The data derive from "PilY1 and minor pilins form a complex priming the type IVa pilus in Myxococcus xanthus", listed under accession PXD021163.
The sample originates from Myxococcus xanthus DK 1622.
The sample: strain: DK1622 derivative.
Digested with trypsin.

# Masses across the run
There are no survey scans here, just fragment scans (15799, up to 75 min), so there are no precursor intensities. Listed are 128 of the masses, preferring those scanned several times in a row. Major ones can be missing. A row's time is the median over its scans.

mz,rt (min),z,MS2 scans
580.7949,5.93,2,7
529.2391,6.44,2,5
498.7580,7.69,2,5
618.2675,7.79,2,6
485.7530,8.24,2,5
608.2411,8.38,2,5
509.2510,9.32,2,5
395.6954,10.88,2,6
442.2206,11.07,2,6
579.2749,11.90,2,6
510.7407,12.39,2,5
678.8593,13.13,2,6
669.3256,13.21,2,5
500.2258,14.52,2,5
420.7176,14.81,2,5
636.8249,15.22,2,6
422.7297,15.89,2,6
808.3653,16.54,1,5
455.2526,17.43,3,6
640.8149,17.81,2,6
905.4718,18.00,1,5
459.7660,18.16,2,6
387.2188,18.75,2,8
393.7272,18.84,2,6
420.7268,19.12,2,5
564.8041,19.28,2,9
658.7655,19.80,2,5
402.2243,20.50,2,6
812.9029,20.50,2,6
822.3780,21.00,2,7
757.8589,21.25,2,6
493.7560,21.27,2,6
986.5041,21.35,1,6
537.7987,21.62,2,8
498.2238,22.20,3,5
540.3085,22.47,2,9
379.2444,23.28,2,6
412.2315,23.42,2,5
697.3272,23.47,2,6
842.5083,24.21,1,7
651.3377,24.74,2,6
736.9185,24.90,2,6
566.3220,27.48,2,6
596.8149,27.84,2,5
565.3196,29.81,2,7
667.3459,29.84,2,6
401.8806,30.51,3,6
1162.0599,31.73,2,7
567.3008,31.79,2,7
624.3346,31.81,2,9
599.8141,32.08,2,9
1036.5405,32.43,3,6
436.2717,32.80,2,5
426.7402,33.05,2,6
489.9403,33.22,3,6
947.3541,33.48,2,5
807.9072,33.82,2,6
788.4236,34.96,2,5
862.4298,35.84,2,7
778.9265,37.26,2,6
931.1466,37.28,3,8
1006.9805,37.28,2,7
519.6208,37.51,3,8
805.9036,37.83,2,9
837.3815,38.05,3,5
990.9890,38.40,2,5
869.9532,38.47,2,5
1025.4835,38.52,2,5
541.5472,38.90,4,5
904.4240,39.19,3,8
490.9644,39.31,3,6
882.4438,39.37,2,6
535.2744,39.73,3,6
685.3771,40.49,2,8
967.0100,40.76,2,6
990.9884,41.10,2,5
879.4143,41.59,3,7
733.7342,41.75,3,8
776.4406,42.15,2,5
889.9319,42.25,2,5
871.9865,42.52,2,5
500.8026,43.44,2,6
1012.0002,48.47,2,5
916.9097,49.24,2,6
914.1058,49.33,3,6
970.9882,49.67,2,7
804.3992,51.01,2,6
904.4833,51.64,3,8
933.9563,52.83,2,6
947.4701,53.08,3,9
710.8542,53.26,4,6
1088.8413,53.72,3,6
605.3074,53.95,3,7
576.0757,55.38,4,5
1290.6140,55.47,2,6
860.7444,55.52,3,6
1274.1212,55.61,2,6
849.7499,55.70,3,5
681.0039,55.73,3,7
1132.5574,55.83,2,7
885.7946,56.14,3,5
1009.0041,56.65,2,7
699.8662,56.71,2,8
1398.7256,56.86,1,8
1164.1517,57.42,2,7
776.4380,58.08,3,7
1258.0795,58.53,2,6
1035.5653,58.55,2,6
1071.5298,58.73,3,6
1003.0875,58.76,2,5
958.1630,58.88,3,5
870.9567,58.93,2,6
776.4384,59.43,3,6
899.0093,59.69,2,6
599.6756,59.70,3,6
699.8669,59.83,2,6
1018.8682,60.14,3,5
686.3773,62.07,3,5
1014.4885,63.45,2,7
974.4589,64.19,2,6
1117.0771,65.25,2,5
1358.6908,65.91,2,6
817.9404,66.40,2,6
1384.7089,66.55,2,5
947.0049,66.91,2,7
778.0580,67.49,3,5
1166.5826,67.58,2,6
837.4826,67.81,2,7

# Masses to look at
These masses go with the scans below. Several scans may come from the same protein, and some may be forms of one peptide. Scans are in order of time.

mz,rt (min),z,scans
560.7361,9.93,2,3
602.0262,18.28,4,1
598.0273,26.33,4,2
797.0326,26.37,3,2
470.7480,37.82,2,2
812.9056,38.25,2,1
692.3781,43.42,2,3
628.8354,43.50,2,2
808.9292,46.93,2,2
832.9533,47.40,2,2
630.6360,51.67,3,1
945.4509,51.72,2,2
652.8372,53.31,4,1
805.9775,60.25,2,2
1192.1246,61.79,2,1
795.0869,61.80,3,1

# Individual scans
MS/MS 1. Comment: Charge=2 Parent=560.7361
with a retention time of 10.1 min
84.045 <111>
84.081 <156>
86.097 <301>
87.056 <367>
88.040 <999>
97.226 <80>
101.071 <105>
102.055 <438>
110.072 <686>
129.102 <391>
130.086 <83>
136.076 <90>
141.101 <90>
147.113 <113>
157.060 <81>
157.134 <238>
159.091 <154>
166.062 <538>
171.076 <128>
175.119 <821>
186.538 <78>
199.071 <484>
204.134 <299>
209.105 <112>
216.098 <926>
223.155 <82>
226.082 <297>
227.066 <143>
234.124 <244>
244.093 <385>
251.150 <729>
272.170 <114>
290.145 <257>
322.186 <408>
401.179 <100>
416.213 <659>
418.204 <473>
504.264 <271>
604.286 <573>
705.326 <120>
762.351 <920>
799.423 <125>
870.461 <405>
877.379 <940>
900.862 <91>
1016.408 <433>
Annotated peaks: 84.045 = Imm-E-H2O, 87.056 = a(1), 88.040 = Imm-D, 101.071 = Imm-Q, 102.055 = Imm-E, 159.091 = Imm-W, 175.119 = y(1), 216.098 = a(2), 226.082 = b(2)-H2O, 227.066 = b(2)-NH3, 244.093 = b(2), 290.145 = y(2), 401.179 = y(3)-NH3, 418.204 = y(3), 604.286 = y(4), 705.326 = y(5), 762.351 = y(6), 877.379 = y(7)
Putative IDs:
  NEDGTWQDR (0.99)

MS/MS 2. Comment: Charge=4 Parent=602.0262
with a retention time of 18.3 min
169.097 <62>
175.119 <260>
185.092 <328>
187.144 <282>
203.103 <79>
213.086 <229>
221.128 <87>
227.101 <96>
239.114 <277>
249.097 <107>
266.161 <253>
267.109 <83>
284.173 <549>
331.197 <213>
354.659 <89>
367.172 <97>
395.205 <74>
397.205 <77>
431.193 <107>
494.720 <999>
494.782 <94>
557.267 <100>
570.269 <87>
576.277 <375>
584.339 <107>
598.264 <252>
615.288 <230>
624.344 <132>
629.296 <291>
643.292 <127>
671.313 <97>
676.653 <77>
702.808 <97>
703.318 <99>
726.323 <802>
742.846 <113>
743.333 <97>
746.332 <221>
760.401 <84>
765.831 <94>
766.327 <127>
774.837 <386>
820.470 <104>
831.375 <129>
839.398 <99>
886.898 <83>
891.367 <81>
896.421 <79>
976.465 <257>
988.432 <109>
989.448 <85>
Annotated peaks: 203.103 = a(2), 213.086 = b(2)-H2O, 239.114 = internal TH, 249.097 = internal EH-H2O, 266.161 = y(2)-H2O, 267.109 = internal EH, 284.173 = y(2), 367.172 = internal THQ, 395.205 = y(3)-H2O, 557.267 = y(9)^2+, 576.277 = y(4), 598.264 = b(5)-H2O, 629.296 = y(11)^2+, 676.653 = y(18)^3+, 702.808 = y(12)^2+, 726.323 = b(6)-H2O, 742.846 = y(14)-CH4SO^2+, 746.332 = y(13)^2+, 760.401 = y(6), 765.831 = y(14)-H2O^2+, 766.327 = y(14)-NH3^2+, 774.837 = y(14)^2+, 831.375 = y(15)^2+, 839.398 = b(7)-H2O, 886.898 = y(16)-NH3^2+, 896.421 = b(8)-H2O, 976.465 = y(8), 988.432 = b(18)-NH3^2+
Putative IDs:
  ETFTHQLGSM[Oxidation]GSHSEALYEHK (0.99)

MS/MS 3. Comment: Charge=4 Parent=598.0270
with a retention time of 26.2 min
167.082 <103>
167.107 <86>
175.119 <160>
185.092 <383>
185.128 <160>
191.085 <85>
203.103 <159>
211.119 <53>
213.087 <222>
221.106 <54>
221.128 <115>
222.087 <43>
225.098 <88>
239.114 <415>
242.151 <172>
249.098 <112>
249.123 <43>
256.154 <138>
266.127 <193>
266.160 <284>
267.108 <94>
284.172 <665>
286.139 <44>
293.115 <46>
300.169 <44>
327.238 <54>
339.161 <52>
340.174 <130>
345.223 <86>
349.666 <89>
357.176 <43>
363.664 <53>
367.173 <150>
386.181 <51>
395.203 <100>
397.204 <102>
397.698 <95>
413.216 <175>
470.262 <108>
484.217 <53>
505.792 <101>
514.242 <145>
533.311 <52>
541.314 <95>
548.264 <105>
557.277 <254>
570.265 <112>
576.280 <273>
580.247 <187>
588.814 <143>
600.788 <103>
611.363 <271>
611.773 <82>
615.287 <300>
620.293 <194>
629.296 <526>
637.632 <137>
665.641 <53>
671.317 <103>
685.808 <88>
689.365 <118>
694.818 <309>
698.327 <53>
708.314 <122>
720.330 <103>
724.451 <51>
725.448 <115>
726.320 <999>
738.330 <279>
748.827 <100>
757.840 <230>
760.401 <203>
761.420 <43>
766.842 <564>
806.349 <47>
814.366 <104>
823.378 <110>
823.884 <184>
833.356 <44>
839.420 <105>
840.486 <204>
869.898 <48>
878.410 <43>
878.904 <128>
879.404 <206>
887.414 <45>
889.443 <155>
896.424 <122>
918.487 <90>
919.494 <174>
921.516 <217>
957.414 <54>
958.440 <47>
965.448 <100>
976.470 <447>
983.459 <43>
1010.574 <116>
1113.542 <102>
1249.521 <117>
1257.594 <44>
Relative to scan 2, the neutral mass is about 16.00 Da lighter. The peaks in common include that scan's y(2), y(4), y(6), y(8), y(9)^2+ and y(11)^2+. Shifted by that mass, divided by the ion's charge: scan 2's y(12)^2+ to 694.818, y(13)^2+ to 738.330, y(14)^2+ to 766.842, y(15)^2+ to 823.378, y(18)^3+ to 671.317.
Annotated peaks: 185.128 = internal AL, 203.103 = a(2), 211.119 = internal TH-CO, 213.087 = b(2)-H2O, 221.106 = internal TH-H2O, 221.128 = internal TF-CO, 225.098 = internal SH, 239.114 = internal TH, 242.151 = internal QL, 249.098 = internal EH-H2O, 249.123 = internal TF, 266.127 = internal HQ, 266.160 = y(2)-H2O, 267.108 = internal EH, 284.172 = y(2), 293.115 = internal YE, 363.664 = b(6)-H2O^2+, 367.173 = internal THQ, 386.181 = internal FTH, 395.203 = y(3)-H2O, 413.216 = y(3), 514.242 = internal FTHQ, 548.264 = y(9)-H2O^2+, 557.277 = y(9)^2+, 576.280 = y(4), 600.788 = y(10)^2+, 620.293 = y(11)-H2O^2+, 629.296 = y(11)^2+, 637.632 = y(17)^3+, 671.317 = y(18)^3+, 685.808 = y(12)-H2O^2+, 689.365 = y(5), 694.818 = y(12)^2+, 720.330 = y(19)^3+, 726.320 = b(6)-H2O, 738.330 = y(13)^2+, 757.840 = y(14)-H2O^2+, 760.401 = y(6), 766.842 = y(14)^2+, 806.349 = b(15)-H2O^2+, 814.366 = y(15)-H2O^2+, 823.378 = y(15)^2+, 823.884 = y(15)^2+ 13C, 839.420 = b(7)-H2O, 878.410 = y(16)-H2O^2+, 878.904 = y(16)-NH3^2+, 879.404 = y(16)-NH3^2+ 13C, 887.414 = y(16)^2+, 889.443 = y(7), 896.424 = b(8)-H2O, 976.470 = y(8), 983.459 = b(9)-H2O, 1113.542 = y(9), 1257.594 = y(11)
Putative IDs:
  ETFTHQLGSMGSHSEALYEHK (0.99)

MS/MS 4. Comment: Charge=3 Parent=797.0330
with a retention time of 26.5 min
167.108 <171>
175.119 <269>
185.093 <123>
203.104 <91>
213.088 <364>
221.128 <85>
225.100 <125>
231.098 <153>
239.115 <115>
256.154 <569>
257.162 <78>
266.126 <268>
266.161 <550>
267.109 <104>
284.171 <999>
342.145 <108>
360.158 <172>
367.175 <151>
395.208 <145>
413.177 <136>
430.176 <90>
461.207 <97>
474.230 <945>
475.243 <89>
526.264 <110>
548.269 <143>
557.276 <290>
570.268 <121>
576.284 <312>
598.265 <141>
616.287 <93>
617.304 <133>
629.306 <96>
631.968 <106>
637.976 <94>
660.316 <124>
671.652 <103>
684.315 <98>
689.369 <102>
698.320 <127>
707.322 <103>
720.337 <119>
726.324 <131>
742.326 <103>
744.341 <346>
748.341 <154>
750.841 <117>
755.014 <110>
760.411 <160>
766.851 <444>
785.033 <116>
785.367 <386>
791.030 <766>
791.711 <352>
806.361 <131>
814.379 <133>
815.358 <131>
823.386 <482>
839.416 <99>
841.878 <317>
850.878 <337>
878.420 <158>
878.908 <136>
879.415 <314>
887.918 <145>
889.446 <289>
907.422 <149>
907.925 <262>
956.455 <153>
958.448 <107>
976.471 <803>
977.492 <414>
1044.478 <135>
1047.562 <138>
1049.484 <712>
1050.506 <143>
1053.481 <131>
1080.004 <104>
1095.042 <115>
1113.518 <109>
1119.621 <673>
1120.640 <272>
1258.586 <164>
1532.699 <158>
The same neutral mass as scan 3, at another charge and at about the same time. Recurring here: that scan's y(6), y(7), y(8), y(9), y(9)^2+, y(11)^2+, y(14)^2+ and y(15)^2+.
Annotated peaks: 203.104 = a(2), 213.088 = b(2)-H2O, 225.100 = internal SH, 231.098 = b(2), 239.115 = internal TH, 266.126 = internal HQ, 266.161 = y(2)-H2O, 284.171 = y(2), 360.158 = b(3)-H2O, 367.175 = internal THQ, 395.208 = y(3)-H2O, 430.176 = internal YEH, 461.207 = b(4)-H2O, 548.269 = y(9)-H2O^2+, 557.276 = y(9)^2+, 576.284 = y(4), 598.265 = b(5)-H2O, 616.287 = b(5), 629.306 = y(11)^2+, 689.369 = y(5), 698.320 = b(13)-H2O^2+, 707.322 = b(13)^2+, 726.324 = b(6)-H2O, 742.326 = b(14)-NH3^2+, 744.341 = b(6), 750.841 = b(14)^2+, 760.411 = y(6), 766.851 = y(14)^2+, 791.030 = prec-H2O^3+, 806.361 = b(15)-H2O^2+, 814.379 = y(15)-H2O^2+, 815.358 = b(15)^2+, 823.386 = y(15)^2+, 839.416 = b(7)-H2O, 841.878 = b(16)-H2O^2+, 850.878 = b(16)^2+, 878.420 = y(16)-H2O^2+, 878.908 = y(16)-NH3^2+, 889.446 = y(7), 907.422 = b(17)^2+, 907.925 = b(17)^2+ 13C, 958.448 = y(8)-H2O, 976.471 = y(8), 1044.478 = b(19)-H2O^2+, 1053.481 = b(19)^2+, 1080.004 = y(19)^2+, 1113.518 = y(9), 1258.586 = b(12)-H2O, 1532.699 = y(14)
Putative IDs:
  ETFTHQLGSMGSHSEALYEHK (0.99)

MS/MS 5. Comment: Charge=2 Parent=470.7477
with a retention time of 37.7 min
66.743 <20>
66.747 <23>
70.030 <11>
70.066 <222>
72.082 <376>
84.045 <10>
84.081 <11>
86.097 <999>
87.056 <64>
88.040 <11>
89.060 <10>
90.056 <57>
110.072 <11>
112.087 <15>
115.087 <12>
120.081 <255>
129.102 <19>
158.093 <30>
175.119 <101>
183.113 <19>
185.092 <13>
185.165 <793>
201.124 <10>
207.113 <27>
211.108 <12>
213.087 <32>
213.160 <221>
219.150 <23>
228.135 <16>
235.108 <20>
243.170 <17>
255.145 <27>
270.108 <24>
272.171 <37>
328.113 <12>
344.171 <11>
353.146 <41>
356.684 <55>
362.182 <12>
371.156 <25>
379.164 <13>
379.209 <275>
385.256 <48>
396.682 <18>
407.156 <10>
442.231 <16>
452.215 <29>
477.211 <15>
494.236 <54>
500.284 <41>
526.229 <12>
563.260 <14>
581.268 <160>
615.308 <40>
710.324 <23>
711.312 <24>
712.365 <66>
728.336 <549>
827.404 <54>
Annotated peaks: 72.082 = Imm-V, 86.097 = Imm-L/I, 88.040 = Imm-D, 112.087 = Imm-R-NH3, 120.081 = Imm-F, 158.093 = y(1)-NH3, 175.119 = y(1), 185.165 = a(2), 207.113 = internal FS-CO, 213.160 = b(2), 235.108 = internal FS, 362.182 = y(3)-NH3, 379.209 = y(3), 407.156 = internal FSDG, 477.211 = y(4)-NH3, 494.236 = y(4), 563.260 = y(5)-H2O, 581.268 = y(5), 710.324 = y(6)-H2O, 711.312 = y(6)-NH3, 728.336 = y(6), 827.404 = y(7)
Putative IDs:
  LVFSDGFR (0.99)

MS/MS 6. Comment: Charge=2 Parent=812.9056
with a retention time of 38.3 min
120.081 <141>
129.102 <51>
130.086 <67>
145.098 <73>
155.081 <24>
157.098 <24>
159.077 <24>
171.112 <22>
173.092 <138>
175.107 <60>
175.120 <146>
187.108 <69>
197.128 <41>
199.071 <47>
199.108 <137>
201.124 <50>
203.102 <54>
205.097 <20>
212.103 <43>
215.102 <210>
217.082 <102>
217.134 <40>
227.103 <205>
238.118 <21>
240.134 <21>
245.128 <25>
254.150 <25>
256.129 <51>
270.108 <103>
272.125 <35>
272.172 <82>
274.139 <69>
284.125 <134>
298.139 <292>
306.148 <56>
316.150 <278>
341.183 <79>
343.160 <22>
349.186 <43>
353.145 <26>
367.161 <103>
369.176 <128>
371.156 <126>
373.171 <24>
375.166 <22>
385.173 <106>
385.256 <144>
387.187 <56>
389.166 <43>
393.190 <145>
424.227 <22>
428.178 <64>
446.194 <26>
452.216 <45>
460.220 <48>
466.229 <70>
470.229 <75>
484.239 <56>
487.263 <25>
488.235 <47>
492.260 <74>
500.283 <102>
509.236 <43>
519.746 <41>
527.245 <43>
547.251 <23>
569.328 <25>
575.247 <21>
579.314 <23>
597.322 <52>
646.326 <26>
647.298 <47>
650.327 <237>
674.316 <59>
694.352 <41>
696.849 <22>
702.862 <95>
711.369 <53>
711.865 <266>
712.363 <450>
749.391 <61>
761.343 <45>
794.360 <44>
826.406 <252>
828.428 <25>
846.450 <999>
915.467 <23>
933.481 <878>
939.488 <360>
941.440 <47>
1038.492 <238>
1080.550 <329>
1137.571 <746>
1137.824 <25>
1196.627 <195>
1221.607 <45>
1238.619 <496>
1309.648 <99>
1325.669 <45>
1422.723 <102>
Annotated peaks: 120.081 = Imm-F, 129.102 = internal VG-CO, 145.098 = internal TA-CO, 155.081 = internal TA-H2O, 157.098 = internal VG, 159.077 = internal TG, 173.092 = internal TA, 175.120 = y(1), 187.108 = a(2), 197.128 = internal PV, 199.071 = internal DT-H2O, 201.124 = internal TV, 205.097 = internal GF, 215.102 = b(2), 217.082 = internal DT, 254.150 = internal PVG, 256.129 = internal TAT-H2O, 274.139 = internal TAT, 298.139 = b(3)-H2O, 316.150 = b(3), 341.183 = internal SPVG, 369.176 = b(4)-H2O, 387.187 = b(4), 389.166 = internal DTAT, 393.190 = y(3), 470.229 = b(5)-H2O, 488.235 = b(5), 492.260 = y(4), 527.245 = b(6)-H2O, 646.326 = y(13)-H2O^2+, 650.327 = y(6), 674.316 = b(7)-H2O, 696.849 = y(14)-H2O^2+, 749.391 = y(7), 761.343 = b(8)-H2O, 846.450 = y(8), 915.467 = y(9)-H2O, 933.481 = y(9), 1080.550 = y(10), 1137.571 = y(11), 1238.619 = y(12), 1309.648 = y(13)
Putative IDs:
  VDTATGFSPVGTVSMR (0.99)

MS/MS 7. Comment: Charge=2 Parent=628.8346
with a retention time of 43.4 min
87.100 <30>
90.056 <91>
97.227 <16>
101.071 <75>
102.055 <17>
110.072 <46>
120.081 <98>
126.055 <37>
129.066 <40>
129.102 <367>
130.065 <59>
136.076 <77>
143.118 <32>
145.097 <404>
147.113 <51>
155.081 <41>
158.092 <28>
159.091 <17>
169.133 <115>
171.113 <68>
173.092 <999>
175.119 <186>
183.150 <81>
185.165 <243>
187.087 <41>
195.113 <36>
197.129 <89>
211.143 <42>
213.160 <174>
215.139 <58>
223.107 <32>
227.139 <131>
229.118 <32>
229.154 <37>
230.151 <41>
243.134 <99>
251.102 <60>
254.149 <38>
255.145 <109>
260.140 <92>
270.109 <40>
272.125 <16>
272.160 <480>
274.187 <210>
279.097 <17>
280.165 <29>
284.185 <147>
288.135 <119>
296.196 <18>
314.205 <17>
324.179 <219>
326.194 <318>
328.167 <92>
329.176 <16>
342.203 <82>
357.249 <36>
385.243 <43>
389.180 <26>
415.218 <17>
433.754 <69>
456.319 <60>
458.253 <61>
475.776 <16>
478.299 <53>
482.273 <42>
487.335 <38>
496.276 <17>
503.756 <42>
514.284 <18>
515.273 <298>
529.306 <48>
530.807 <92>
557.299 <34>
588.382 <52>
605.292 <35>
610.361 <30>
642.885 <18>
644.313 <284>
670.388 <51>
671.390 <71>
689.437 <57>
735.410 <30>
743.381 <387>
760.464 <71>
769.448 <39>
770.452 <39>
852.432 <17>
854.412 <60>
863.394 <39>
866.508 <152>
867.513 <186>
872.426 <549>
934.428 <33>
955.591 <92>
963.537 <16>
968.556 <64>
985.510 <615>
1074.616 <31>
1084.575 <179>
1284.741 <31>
Annotated peaks: 102.055 = Imm-E, 143.118 = internal AV-CO, 145.097 = a(2), 155.081 = b(2)-H2O, 158.092 = y(1)-NH3, 159.091 = Imm-W, 171.113 = internal AV, 173.092 = b(2), 175.119 = y(1), 185.165 = internal VL-CO, 213.160 = internal VL, 215.139 = internal LE-CO, 229.118 = internal EV, 243.134 = internal LE, 254.149 = b(3)-H2O, 255.145 = y(2)-NH3, 272.160 = b(3), 342.203 = internal VLE, 357.249 = a(4), 385.243 = b(4), 458.253 = y(3), 496.276 = b(5)-H2O, 514.284 = b(5), 515.273 = y(4), 644.313 = y(5), 743.381 = y(6), 854.412 = y(7)-H2O, 872.426 = y(7), 985.510 = b(9), 1084.575 = y(9)
Putative IDs:
  TAVLEVEGWPR (0.99)

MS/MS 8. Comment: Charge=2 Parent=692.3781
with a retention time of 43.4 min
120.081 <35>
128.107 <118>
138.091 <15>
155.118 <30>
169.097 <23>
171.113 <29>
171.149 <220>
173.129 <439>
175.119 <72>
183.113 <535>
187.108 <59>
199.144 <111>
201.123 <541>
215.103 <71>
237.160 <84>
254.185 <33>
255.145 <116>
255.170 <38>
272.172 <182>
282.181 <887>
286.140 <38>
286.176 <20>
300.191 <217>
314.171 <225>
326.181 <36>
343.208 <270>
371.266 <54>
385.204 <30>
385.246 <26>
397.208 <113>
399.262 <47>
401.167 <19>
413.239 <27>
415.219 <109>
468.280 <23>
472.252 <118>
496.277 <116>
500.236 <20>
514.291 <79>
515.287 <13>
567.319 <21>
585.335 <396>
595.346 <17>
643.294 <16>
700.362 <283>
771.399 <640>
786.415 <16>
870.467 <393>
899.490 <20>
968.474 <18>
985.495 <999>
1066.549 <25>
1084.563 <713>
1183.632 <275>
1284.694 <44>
Annotated peaks: 169.097 = internal AP, 171.113 = internal VA, 171.149 = internal VV-CO, 173.129 = a(2), 175.119 = y(1), 183.113 = b(2)-H2O, 187.108 = internal VD-CO, 199.144 = internal VV, 201.123 = b(2), 215.103 = internal VD, 255.145 = y(2)-NH3, 272.172 = y(2), 282.181 = b(3)-H2O, 286.140 = internal DVA, 300.191 = b(3), 314.171 = internal VVD, 326.181 = y(3)-NH3, 343.208 = y(3), 371.266 = a(4), 399.262 = b(4), 401.167 = internal DVAD, 413.239 = internal VVDV, 415.219 = internal TVVD, 472.252 = y(4), 496.277 = b(5)-H2O, 514.291 = b(5), 567.319 = y(5)-H2O, 585.335 = y(5), 595.346 = b(6)-H2O, 700.362 = y(6), 771.399 = y(7), 870.467 = y(8), 968.474 = y(9)-NH3, 985.495 = y(9), 1066.549 = y(10)-H2O, 1084.563 = y(10), 1183.632 = y(11)
Putative IDs:
  VTVVDVADLEAPR (0.99)

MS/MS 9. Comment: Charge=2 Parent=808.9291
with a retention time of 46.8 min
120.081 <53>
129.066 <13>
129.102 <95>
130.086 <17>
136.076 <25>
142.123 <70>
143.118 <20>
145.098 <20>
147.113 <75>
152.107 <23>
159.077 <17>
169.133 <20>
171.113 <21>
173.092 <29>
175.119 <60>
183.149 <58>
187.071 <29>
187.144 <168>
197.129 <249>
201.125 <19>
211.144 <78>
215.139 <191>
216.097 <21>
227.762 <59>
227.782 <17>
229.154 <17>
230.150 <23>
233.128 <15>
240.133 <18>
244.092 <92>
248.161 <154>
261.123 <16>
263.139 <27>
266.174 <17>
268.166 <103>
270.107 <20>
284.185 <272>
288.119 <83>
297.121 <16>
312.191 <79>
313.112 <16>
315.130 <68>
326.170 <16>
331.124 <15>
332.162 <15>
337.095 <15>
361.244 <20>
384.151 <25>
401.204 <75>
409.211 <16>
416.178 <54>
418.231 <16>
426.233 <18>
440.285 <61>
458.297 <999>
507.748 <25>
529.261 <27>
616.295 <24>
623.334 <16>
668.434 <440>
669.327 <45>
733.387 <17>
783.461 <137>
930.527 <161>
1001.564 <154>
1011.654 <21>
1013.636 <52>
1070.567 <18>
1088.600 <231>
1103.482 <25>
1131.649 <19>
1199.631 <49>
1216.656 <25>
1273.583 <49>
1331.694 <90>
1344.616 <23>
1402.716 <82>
Annotated peaks: 120.081 = Imm-F, 129.102 = y(1)-H2O, 130.086 = y(1)-NH3, 145.098 = internal TA-CO, 147.113 = y(1), 159.077 = internal SA, 173.092 = internal TA, 183.149 = internal PI-CO, 187.071 = internal AD, 187.144 = a(2), 197.129 = b(2)-H2O, 211.144 = internal PI, 215.139 = b(2), 216.097 = internal QS, 230.150 = y(2)-H2O, 244.092 = internal DQ, 248.161 = y(2), 268.166 = b(3)-H2O, 270.107 = internal TAD-H2O, 288.119 = internal TAD, 312.191 = internal PLT, 313.112 = internal DQS-H2O, 315.130 = internal ADQ, 326.170 = internal DPI, 331.124 = internal DQS, 361.244 = y(3), 401.204 = b(4), 416.178 = internal TADQ, 440.285 = y(4)-H2O, 458.297 = y(4), 529.261 = b(5), 616.295 = b(6), 668.434 = y(6), 669.327 = b(7)-H2O, 783.461 = y(7), 930.527 = y(8), 1001.564 = y(9), 1088.600 = y(10), 1199.631 = y(11)-NH3, 1216.656 = y(11), 1331.694 = y(12), 1402.716 = y(13)
Putative IDs:
  LTADQSAFDPIPLTK (0.99)

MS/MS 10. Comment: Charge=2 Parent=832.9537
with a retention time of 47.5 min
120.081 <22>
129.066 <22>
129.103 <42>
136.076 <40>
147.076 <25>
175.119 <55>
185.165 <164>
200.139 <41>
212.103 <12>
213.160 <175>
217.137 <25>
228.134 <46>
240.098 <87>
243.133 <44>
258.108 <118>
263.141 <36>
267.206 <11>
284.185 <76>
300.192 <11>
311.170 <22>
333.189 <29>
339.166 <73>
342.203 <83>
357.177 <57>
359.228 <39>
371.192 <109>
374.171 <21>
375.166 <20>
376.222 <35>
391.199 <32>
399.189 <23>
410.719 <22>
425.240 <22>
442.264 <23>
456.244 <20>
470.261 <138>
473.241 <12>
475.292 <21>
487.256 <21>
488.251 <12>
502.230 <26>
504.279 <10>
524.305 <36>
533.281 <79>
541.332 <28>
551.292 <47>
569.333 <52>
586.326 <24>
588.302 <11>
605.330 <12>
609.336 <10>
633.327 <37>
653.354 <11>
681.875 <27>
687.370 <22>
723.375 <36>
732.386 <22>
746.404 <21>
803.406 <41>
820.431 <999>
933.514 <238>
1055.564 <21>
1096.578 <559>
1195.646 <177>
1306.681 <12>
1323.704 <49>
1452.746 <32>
Annotated peaks: 136.076 = Imm-Y, 175.119 = y(1), 185.165 = a(2), 200.139 = internal QV-CO, 212.103 = internal PGG, 213.160 = b(2), 228.134 = internal QV, 240.098 = internal EQ-H2O, 243.133 = internal LE, 258.108 = internal EQ, 263.141 = internal VY, 333.189 = y(3), 339.166 = internal EQV-H2O, 342.203 = b(3), 357.177 = internal EQV, 371.192 = internal LEQ, 375.166 = internal PGGY, 376.222 = internal VYL, 391.199 = internal QVY, 410.719 = y(8)^2+, 442.264 = a(4), 470.261 = b(4), 488.251 = internal PGGYI, 504.279 = internal QVYL, 541.332 = a(5), 569.333 = b(5), 609.336 = y(5), 653.354 = y(12)-H2O^2+, 723.375 = y(7), 732.386 = b(6), 803.406 = y(8)-NH3, 820.431 = y(8), 933.514 = y(9), 1096.578 = y(10), 1195.646 = y(11), 1306.681 = y(12)-NH3, 1323.704 = y(12), 1452.746 = y(13)
Putative IDs:
  VLEQVYLPGGYISAR (0.99)

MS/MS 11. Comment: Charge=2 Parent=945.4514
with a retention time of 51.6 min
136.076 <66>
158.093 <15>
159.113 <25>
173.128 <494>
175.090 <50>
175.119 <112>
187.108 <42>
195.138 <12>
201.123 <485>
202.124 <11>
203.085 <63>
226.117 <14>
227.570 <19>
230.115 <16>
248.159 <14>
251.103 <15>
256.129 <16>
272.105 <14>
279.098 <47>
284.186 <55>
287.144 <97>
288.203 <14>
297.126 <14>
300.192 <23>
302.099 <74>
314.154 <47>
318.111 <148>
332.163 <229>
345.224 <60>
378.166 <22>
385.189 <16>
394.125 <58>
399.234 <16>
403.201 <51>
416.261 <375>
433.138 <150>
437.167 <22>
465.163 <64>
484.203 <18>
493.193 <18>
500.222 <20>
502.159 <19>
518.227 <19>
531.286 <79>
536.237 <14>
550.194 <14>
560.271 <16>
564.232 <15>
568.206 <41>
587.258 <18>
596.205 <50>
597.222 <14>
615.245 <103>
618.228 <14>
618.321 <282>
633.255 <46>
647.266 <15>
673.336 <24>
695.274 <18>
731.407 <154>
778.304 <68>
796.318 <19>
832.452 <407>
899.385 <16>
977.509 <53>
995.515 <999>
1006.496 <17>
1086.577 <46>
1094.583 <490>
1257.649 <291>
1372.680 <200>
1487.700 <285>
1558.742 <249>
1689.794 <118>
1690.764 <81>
Annotated peaks: 136.076 = Imm-Y, 158.093 = y(1)-NH3, 173.128 = a(2), 175.090 = internal MA-CO, 175.119 = y(1), 201.123 = b(2), 203.085 = internal MA, 251.103 = internal DY-CO, 279.098 = internal DY, 288.203 = y(2), 302.099 = internal ADD, 314.154 = b(3)-H2O, 318.111 = internal MAD, 332.163 = b(3), 345.224 = y(3), 378.166 = internal DYV, 385.189 = b(4)-H2O, 394.125 = internal DDY, 399.234 = y(4)-NH3, 403.201 = b(4), 416.261 = y(4), 433.138 = internal MADD, 465.163 = internal ADDY, 493.193 = internal DDYV, 500.222 = b(5)-H2O, 518.227 = b(5), 531.286 = y(5), 615.245 = b(6)-H2O, 618.321 = y(6), 633.255 = b(6), 731.407 = y(7), 778.304 = b(7)-H2O, 796.318 = b(7), 832.452 = y(8), 977.509 = y(9)-H2O, 995.515 = y(9), 1094.583 = y(10), 1257.649 = y(11), 1372.680 = y(12), 1487.700 = y(13), 1558.742 = y(14)
Putative IDs:
  SIMADDYVYTISDAGLR (0.99)

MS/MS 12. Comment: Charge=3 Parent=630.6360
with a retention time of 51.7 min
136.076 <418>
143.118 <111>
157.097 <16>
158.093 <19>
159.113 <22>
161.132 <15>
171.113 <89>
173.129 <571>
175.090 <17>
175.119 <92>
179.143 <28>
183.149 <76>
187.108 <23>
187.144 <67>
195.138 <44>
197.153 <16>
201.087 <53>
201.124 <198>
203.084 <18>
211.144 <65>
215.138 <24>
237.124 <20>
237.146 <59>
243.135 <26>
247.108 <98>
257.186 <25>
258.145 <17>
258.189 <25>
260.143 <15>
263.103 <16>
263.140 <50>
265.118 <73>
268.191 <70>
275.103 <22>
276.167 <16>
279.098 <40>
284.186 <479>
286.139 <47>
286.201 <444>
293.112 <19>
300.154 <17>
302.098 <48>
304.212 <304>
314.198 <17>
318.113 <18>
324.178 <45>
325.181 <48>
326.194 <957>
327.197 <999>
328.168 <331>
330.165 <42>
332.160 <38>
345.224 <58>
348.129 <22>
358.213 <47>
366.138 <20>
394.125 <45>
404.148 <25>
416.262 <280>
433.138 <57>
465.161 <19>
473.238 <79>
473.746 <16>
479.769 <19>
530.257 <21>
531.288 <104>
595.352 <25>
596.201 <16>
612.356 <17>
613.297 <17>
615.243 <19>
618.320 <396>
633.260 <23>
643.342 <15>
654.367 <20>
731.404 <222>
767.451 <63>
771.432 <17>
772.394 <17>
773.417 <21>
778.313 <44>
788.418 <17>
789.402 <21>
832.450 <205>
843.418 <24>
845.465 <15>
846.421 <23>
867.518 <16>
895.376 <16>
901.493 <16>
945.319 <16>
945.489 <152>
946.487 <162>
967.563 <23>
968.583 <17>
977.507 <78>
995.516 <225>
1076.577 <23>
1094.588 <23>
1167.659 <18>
Same neutral mass as scan 11, at another charge and at about the same time. The peaks in common include scan 11's y(3), y(4), y(5), y(6), y(7), y(8), y(9) and y(10).
Annotated peaks: 136.076 = Imm-Y, 158.093 = y(1)-NH3, 173.129 = a(2), 175.119 = y(1), 201.124 = b(2), 302.098 = internal ADD, 318.113 = internal MAD, 332.160 = b(3), 345.224 = y(3), 394.125 = internal DDY, 416.262 = y(4), 433.138 = internal MADD, 465.161 = internal ADDY, 531.288 = y(5), 615.243 = b(6)-H2O, 618.320 = y(6), 633.260 = b(6), 731.404 = y(7), 778.313 = b(7)-H2O, 832.450 = y(8), 895.376 = b(8), 977.507 = y(9)-H2O, 995.516 = y(9), 1076.577 = y(10)-H2O, 1094.588 = y(10)
Putative IDs:
  SIMADDYVYTISDAGLR (0.99)

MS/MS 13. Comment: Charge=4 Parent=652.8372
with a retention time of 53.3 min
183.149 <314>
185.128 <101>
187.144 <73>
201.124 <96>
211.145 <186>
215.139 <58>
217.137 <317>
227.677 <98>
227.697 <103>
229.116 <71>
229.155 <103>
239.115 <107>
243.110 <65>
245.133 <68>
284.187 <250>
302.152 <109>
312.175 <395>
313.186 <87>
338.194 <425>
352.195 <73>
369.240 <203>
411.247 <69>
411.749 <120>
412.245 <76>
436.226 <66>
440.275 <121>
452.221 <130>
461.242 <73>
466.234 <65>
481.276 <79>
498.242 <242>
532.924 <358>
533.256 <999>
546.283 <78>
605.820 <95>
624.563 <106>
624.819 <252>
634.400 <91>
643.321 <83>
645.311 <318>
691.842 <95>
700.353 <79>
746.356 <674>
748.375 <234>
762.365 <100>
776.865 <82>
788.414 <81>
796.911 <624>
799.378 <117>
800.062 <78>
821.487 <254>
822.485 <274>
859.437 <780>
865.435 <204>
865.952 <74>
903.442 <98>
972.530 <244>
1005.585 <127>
Annotated peaks: 183.149 = a(2), 187.144 = internal LT-CO, 211.145 = b(2), 215.139 = internal LT, 239.115 = internal TH, 302.152 = internal PGF, 312.175 = y(2), 352.195 = internal THL, 498.242 = y(4), 546.283 = b(15)^3+, 605.820 = y(10)^2+, 624.563 = y(22)^4+, 624.819 = y(22)^4+ 13C, 645.311 = y(5), 691.842 = y(12)^2+, 746.356 = y(6), 748.375 = y(13)^2+, 788.414 = y(14)-NH3^2+, 796.911 = y(14)^2+, 800.062 = y(21)^3+, 859.437 = y(7), 865.435 = y(15)^2+, 972.530 = y(8)
Putative IDs:
  IPGFSTYIHPLGDTHLLTFGEHR (0.99)

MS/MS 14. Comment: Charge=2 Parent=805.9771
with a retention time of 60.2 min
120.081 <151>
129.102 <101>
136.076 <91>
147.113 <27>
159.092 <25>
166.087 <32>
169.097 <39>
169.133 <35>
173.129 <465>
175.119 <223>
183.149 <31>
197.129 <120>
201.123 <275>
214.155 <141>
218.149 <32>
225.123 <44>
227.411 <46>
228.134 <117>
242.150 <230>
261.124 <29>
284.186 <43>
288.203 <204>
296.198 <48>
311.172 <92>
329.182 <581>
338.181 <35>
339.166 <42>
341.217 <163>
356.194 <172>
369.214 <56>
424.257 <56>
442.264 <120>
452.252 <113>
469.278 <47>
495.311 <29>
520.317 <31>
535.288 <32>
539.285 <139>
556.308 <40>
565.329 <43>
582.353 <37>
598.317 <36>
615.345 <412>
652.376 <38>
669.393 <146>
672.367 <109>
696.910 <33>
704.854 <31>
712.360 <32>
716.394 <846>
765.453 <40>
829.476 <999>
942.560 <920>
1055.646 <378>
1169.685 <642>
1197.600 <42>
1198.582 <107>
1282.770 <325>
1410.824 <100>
Annotated peaks: 173.129 = a(2), 175.119 = y(1), 201.123 = b(2), 214.155 = internal QL-CO, 228.134 = internal VQ, 242.150 = internal QL, 288.203 = y(2), 311.172 = b(3)-H2O, 329.182 = b(3), 341.217 = internal VQL, 356.194 = internal QLN, 424.257 = b(4)-H2O, 442.264 = b(4), 469.278 = internal QLNL, 539.285 = b(5)-NH3, 556.308 = b(5), 598.317 = y(5)-NH3, 615.345 = y(5), 669.393 = b(6), 696.910 = y(12)-H2O^2+, 716.394 = y(6), 765.453 = b(7)-NH3, 829.476 = y(7), 942.560 = y(8), 1055.646 = y(9), 1169.685 = y(10), 1282.770 = y(11), 1410.824 = y(12)
Putative IDs:
  TVQLNLLITPTELR (0.99)

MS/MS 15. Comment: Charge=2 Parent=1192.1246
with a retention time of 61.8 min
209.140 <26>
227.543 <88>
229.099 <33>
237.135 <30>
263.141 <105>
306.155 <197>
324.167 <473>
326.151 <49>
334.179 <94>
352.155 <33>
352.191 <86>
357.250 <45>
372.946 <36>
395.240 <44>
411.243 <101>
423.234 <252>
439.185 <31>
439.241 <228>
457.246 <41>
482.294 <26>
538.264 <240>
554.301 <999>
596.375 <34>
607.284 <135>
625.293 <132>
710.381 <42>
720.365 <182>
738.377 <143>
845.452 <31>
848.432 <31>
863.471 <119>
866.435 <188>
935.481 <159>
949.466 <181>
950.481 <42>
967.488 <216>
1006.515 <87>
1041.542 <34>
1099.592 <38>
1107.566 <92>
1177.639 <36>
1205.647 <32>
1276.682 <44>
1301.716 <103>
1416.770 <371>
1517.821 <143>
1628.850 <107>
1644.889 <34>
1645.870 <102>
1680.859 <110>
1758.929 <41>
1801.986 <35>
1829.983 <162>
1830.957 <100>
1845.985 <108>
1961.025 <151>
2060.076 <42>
Annotated peaks: 209.140 = internal HV-CO, 229.099 = internal PM, 237.135 = internal HV, 306.155 = b(3)-H2O, 324.167 = b(3), 326.151 = internal PPM, 395.240 = a(4), 423.234 = b(4), 457.246 = y(4), 482.294 = internal PLVTA, 538.264 = b(5), 554.301 = y(5), 607.284 = b(6)-H2O, 625.293 = b(6), 710.381 = a(7), 720.365 = b(7)-H2O, 738.377 = b(7), 848.432 = b(8)-H2O, 866.435 = b(8), 935.481 = y(8), 949.466 = b(9)-H2O, 967.488 = b(9), 1006.515 = y(9), 1107.566 = y(10), 1177.639 = b(11), 1276.682 = b(12), 1301.716 = y(12)-H2O, 1416.770 = y(13), 1517.821 = y(14), 1628.850 = y(15)-NH3, 1645.870 = y(15), 1758.929 = y(16), 1829.983 = b(17), 1845.985 = y(17), 1961.025 = y(18), 2060.076 = y(19)
Putative IDs:
  VSHVDSLQTPLVTAPFHPPMLP (0.99)

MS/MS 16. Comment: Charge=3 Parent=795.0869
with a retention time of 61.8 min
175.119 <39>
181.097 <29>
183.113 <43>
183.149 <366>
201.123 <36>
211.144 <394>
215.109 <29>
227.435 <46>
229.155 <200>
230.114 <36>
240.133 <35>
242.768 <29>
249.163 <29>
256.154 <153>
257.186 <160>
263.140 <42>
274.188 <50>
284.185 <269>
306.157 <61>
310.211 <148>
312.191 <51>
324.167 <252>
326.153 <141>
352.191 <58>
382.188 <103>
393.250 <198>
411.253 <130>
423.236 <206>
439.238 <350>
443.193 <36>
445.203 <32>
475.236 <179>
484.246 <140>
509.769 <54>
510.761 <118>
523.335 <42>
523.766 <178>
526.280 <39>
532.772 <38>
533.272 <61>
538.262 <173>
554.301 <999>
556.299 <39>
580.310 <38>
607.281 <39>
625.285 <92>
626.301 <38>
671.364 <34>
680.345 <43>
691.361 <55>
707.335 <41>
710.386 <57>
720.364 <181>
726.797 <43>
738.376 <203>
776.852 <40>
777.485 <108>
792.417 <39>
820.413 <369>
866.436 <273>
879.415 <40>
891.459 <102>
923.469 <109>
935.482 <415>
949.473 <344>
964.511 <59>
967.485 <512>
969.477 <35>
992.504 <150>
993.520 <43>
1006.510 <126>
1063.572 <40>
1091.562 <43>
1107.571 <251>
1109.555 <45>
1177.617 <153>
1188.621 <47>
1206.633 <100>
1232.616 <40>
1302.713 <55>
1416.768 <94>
Same neutral mass as scan 15, at another charge and at about the same time. Shared peaks include that scan's b(8), b(9), b(11), y(5), y(8), y(9), y(10) and y(13).
Annotated peaks: 183.113 = internal SL-H2O, 201.123 = internal SL, 211.144 = y(2)-H2O, 229.155 = y(2), 230.114 = internal QT, 306.157 = b(3)-H2O, 310.211 = internal PLV, 312.191 = internal TPL, 324.167 = b(3), 326.153 = internal PPM, 382.188 = internal PFH, 423.236 = b(4), 439.238 = y(4)-H2O, 475.236 = b(9)-H2O^2+, 484.246 = b(9)^2+, 523.766 = b(10)-H2O^2+, 532.772 = b(10)^2+, 538.262 = b(5), 554.301 = y(5), 580.310 = b(11)-H2O^2+, 607.281 = b(6)-H2O, 691.361 = y(6), 707.335 = internal PFHPPM, 710.386 = a(7), 720.364 = b(7)-H2O, 738.376 = b(7), 866.436 = b(8), 935.482 = y(8), 949.473 = b(9)-H2O, 967.485 = b(9), 1006.510 = y(9), 1107.571 = y(10), 1177.617 = b(11), 1188.621 = y(11)-H2O, 1206.633 = y(11), 1416.768 = y(13)
Putative IDs:
  VSHVDSLQTPLVTAPFHPPMLP (0.99)

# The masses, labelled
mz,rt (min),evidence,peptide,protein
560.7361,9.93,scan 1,NEDGTWQDR,Lipoprotein (Q1CWT7)
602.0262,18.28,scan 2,ETFTHQLGSM[Oxidation]GSHSEALYEHK,Lipoprotein (Q1CWT7)
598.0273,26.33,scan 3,ETFTHQLGSMGSHSEALYEHK,Lipoprotein (Q1CWT7)
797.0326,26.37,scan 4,ETFTHQLGSMGSHSEALYEHK,Lipoprotein (Q1CWT7)
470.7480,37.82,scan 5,LVFSDGFR,Lipoprotein (Q1CWT7)
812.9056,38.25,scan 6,VDTATGFSPVGTVSMR,Lipoprotein (Q1CWT7)
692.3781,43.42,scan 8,VTVVDVADLEAPR,Lipoprotein (Q1CWT7)
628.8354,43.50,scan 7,TAVLEVEGWPR,Lipoprotein (Q1CWT7)
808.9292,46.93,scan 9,LTADQSAFDPIPLTK,"Biopolymer transport protein, ExbD/TolR family (Q1CX95)"
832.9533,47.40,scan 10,VLEQVYLPGGYISAR,Lipoprotein (Q1CWT7)
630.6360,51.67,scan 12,SIMADDYVYTISDAGLR,Lipoprotein (Q1CWT7)
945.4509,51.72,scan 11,SIMADDYVYTISDAGLR,Lipoprotein (Q1CWT7)
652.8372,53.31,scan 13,IPGFSTYIHPLGDTHLLTFGEHR,Lipoprotein (Q1CWT7)
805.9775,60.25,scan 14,TVQLNLLITPTELR,"Biopolymer transport protein, ExbD/TolR family (Q1CX95)"
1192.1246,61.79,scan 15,VSHVDSLQTPLVTAPFHPPMLP,Lipoprotein (Q1CWT7)
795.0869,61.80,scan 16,VSHVDSLQTPLVTAPFHPPMLP,Lipoprotein (Q1CWT7)

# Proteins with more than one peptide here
- Scans 1, 2, 3, 4, 5, 6, 7, 8, 10, 11, 12, 13, 15 and 16: 10 peptides of Lipoprotein (MXAN_7023, Q1CWT7). These scans cover residues 176-186, 240-267, 275-282, 549-580, 597-617, 655-670 and 692-730 of its 730 residues.
- Scans 9 and 14: 2 peptides of Biopolymer transport protein, ExbD/TolR family (MXAN_6861, Q1CX95). These scans cover residues 71-99 of its 162 residues.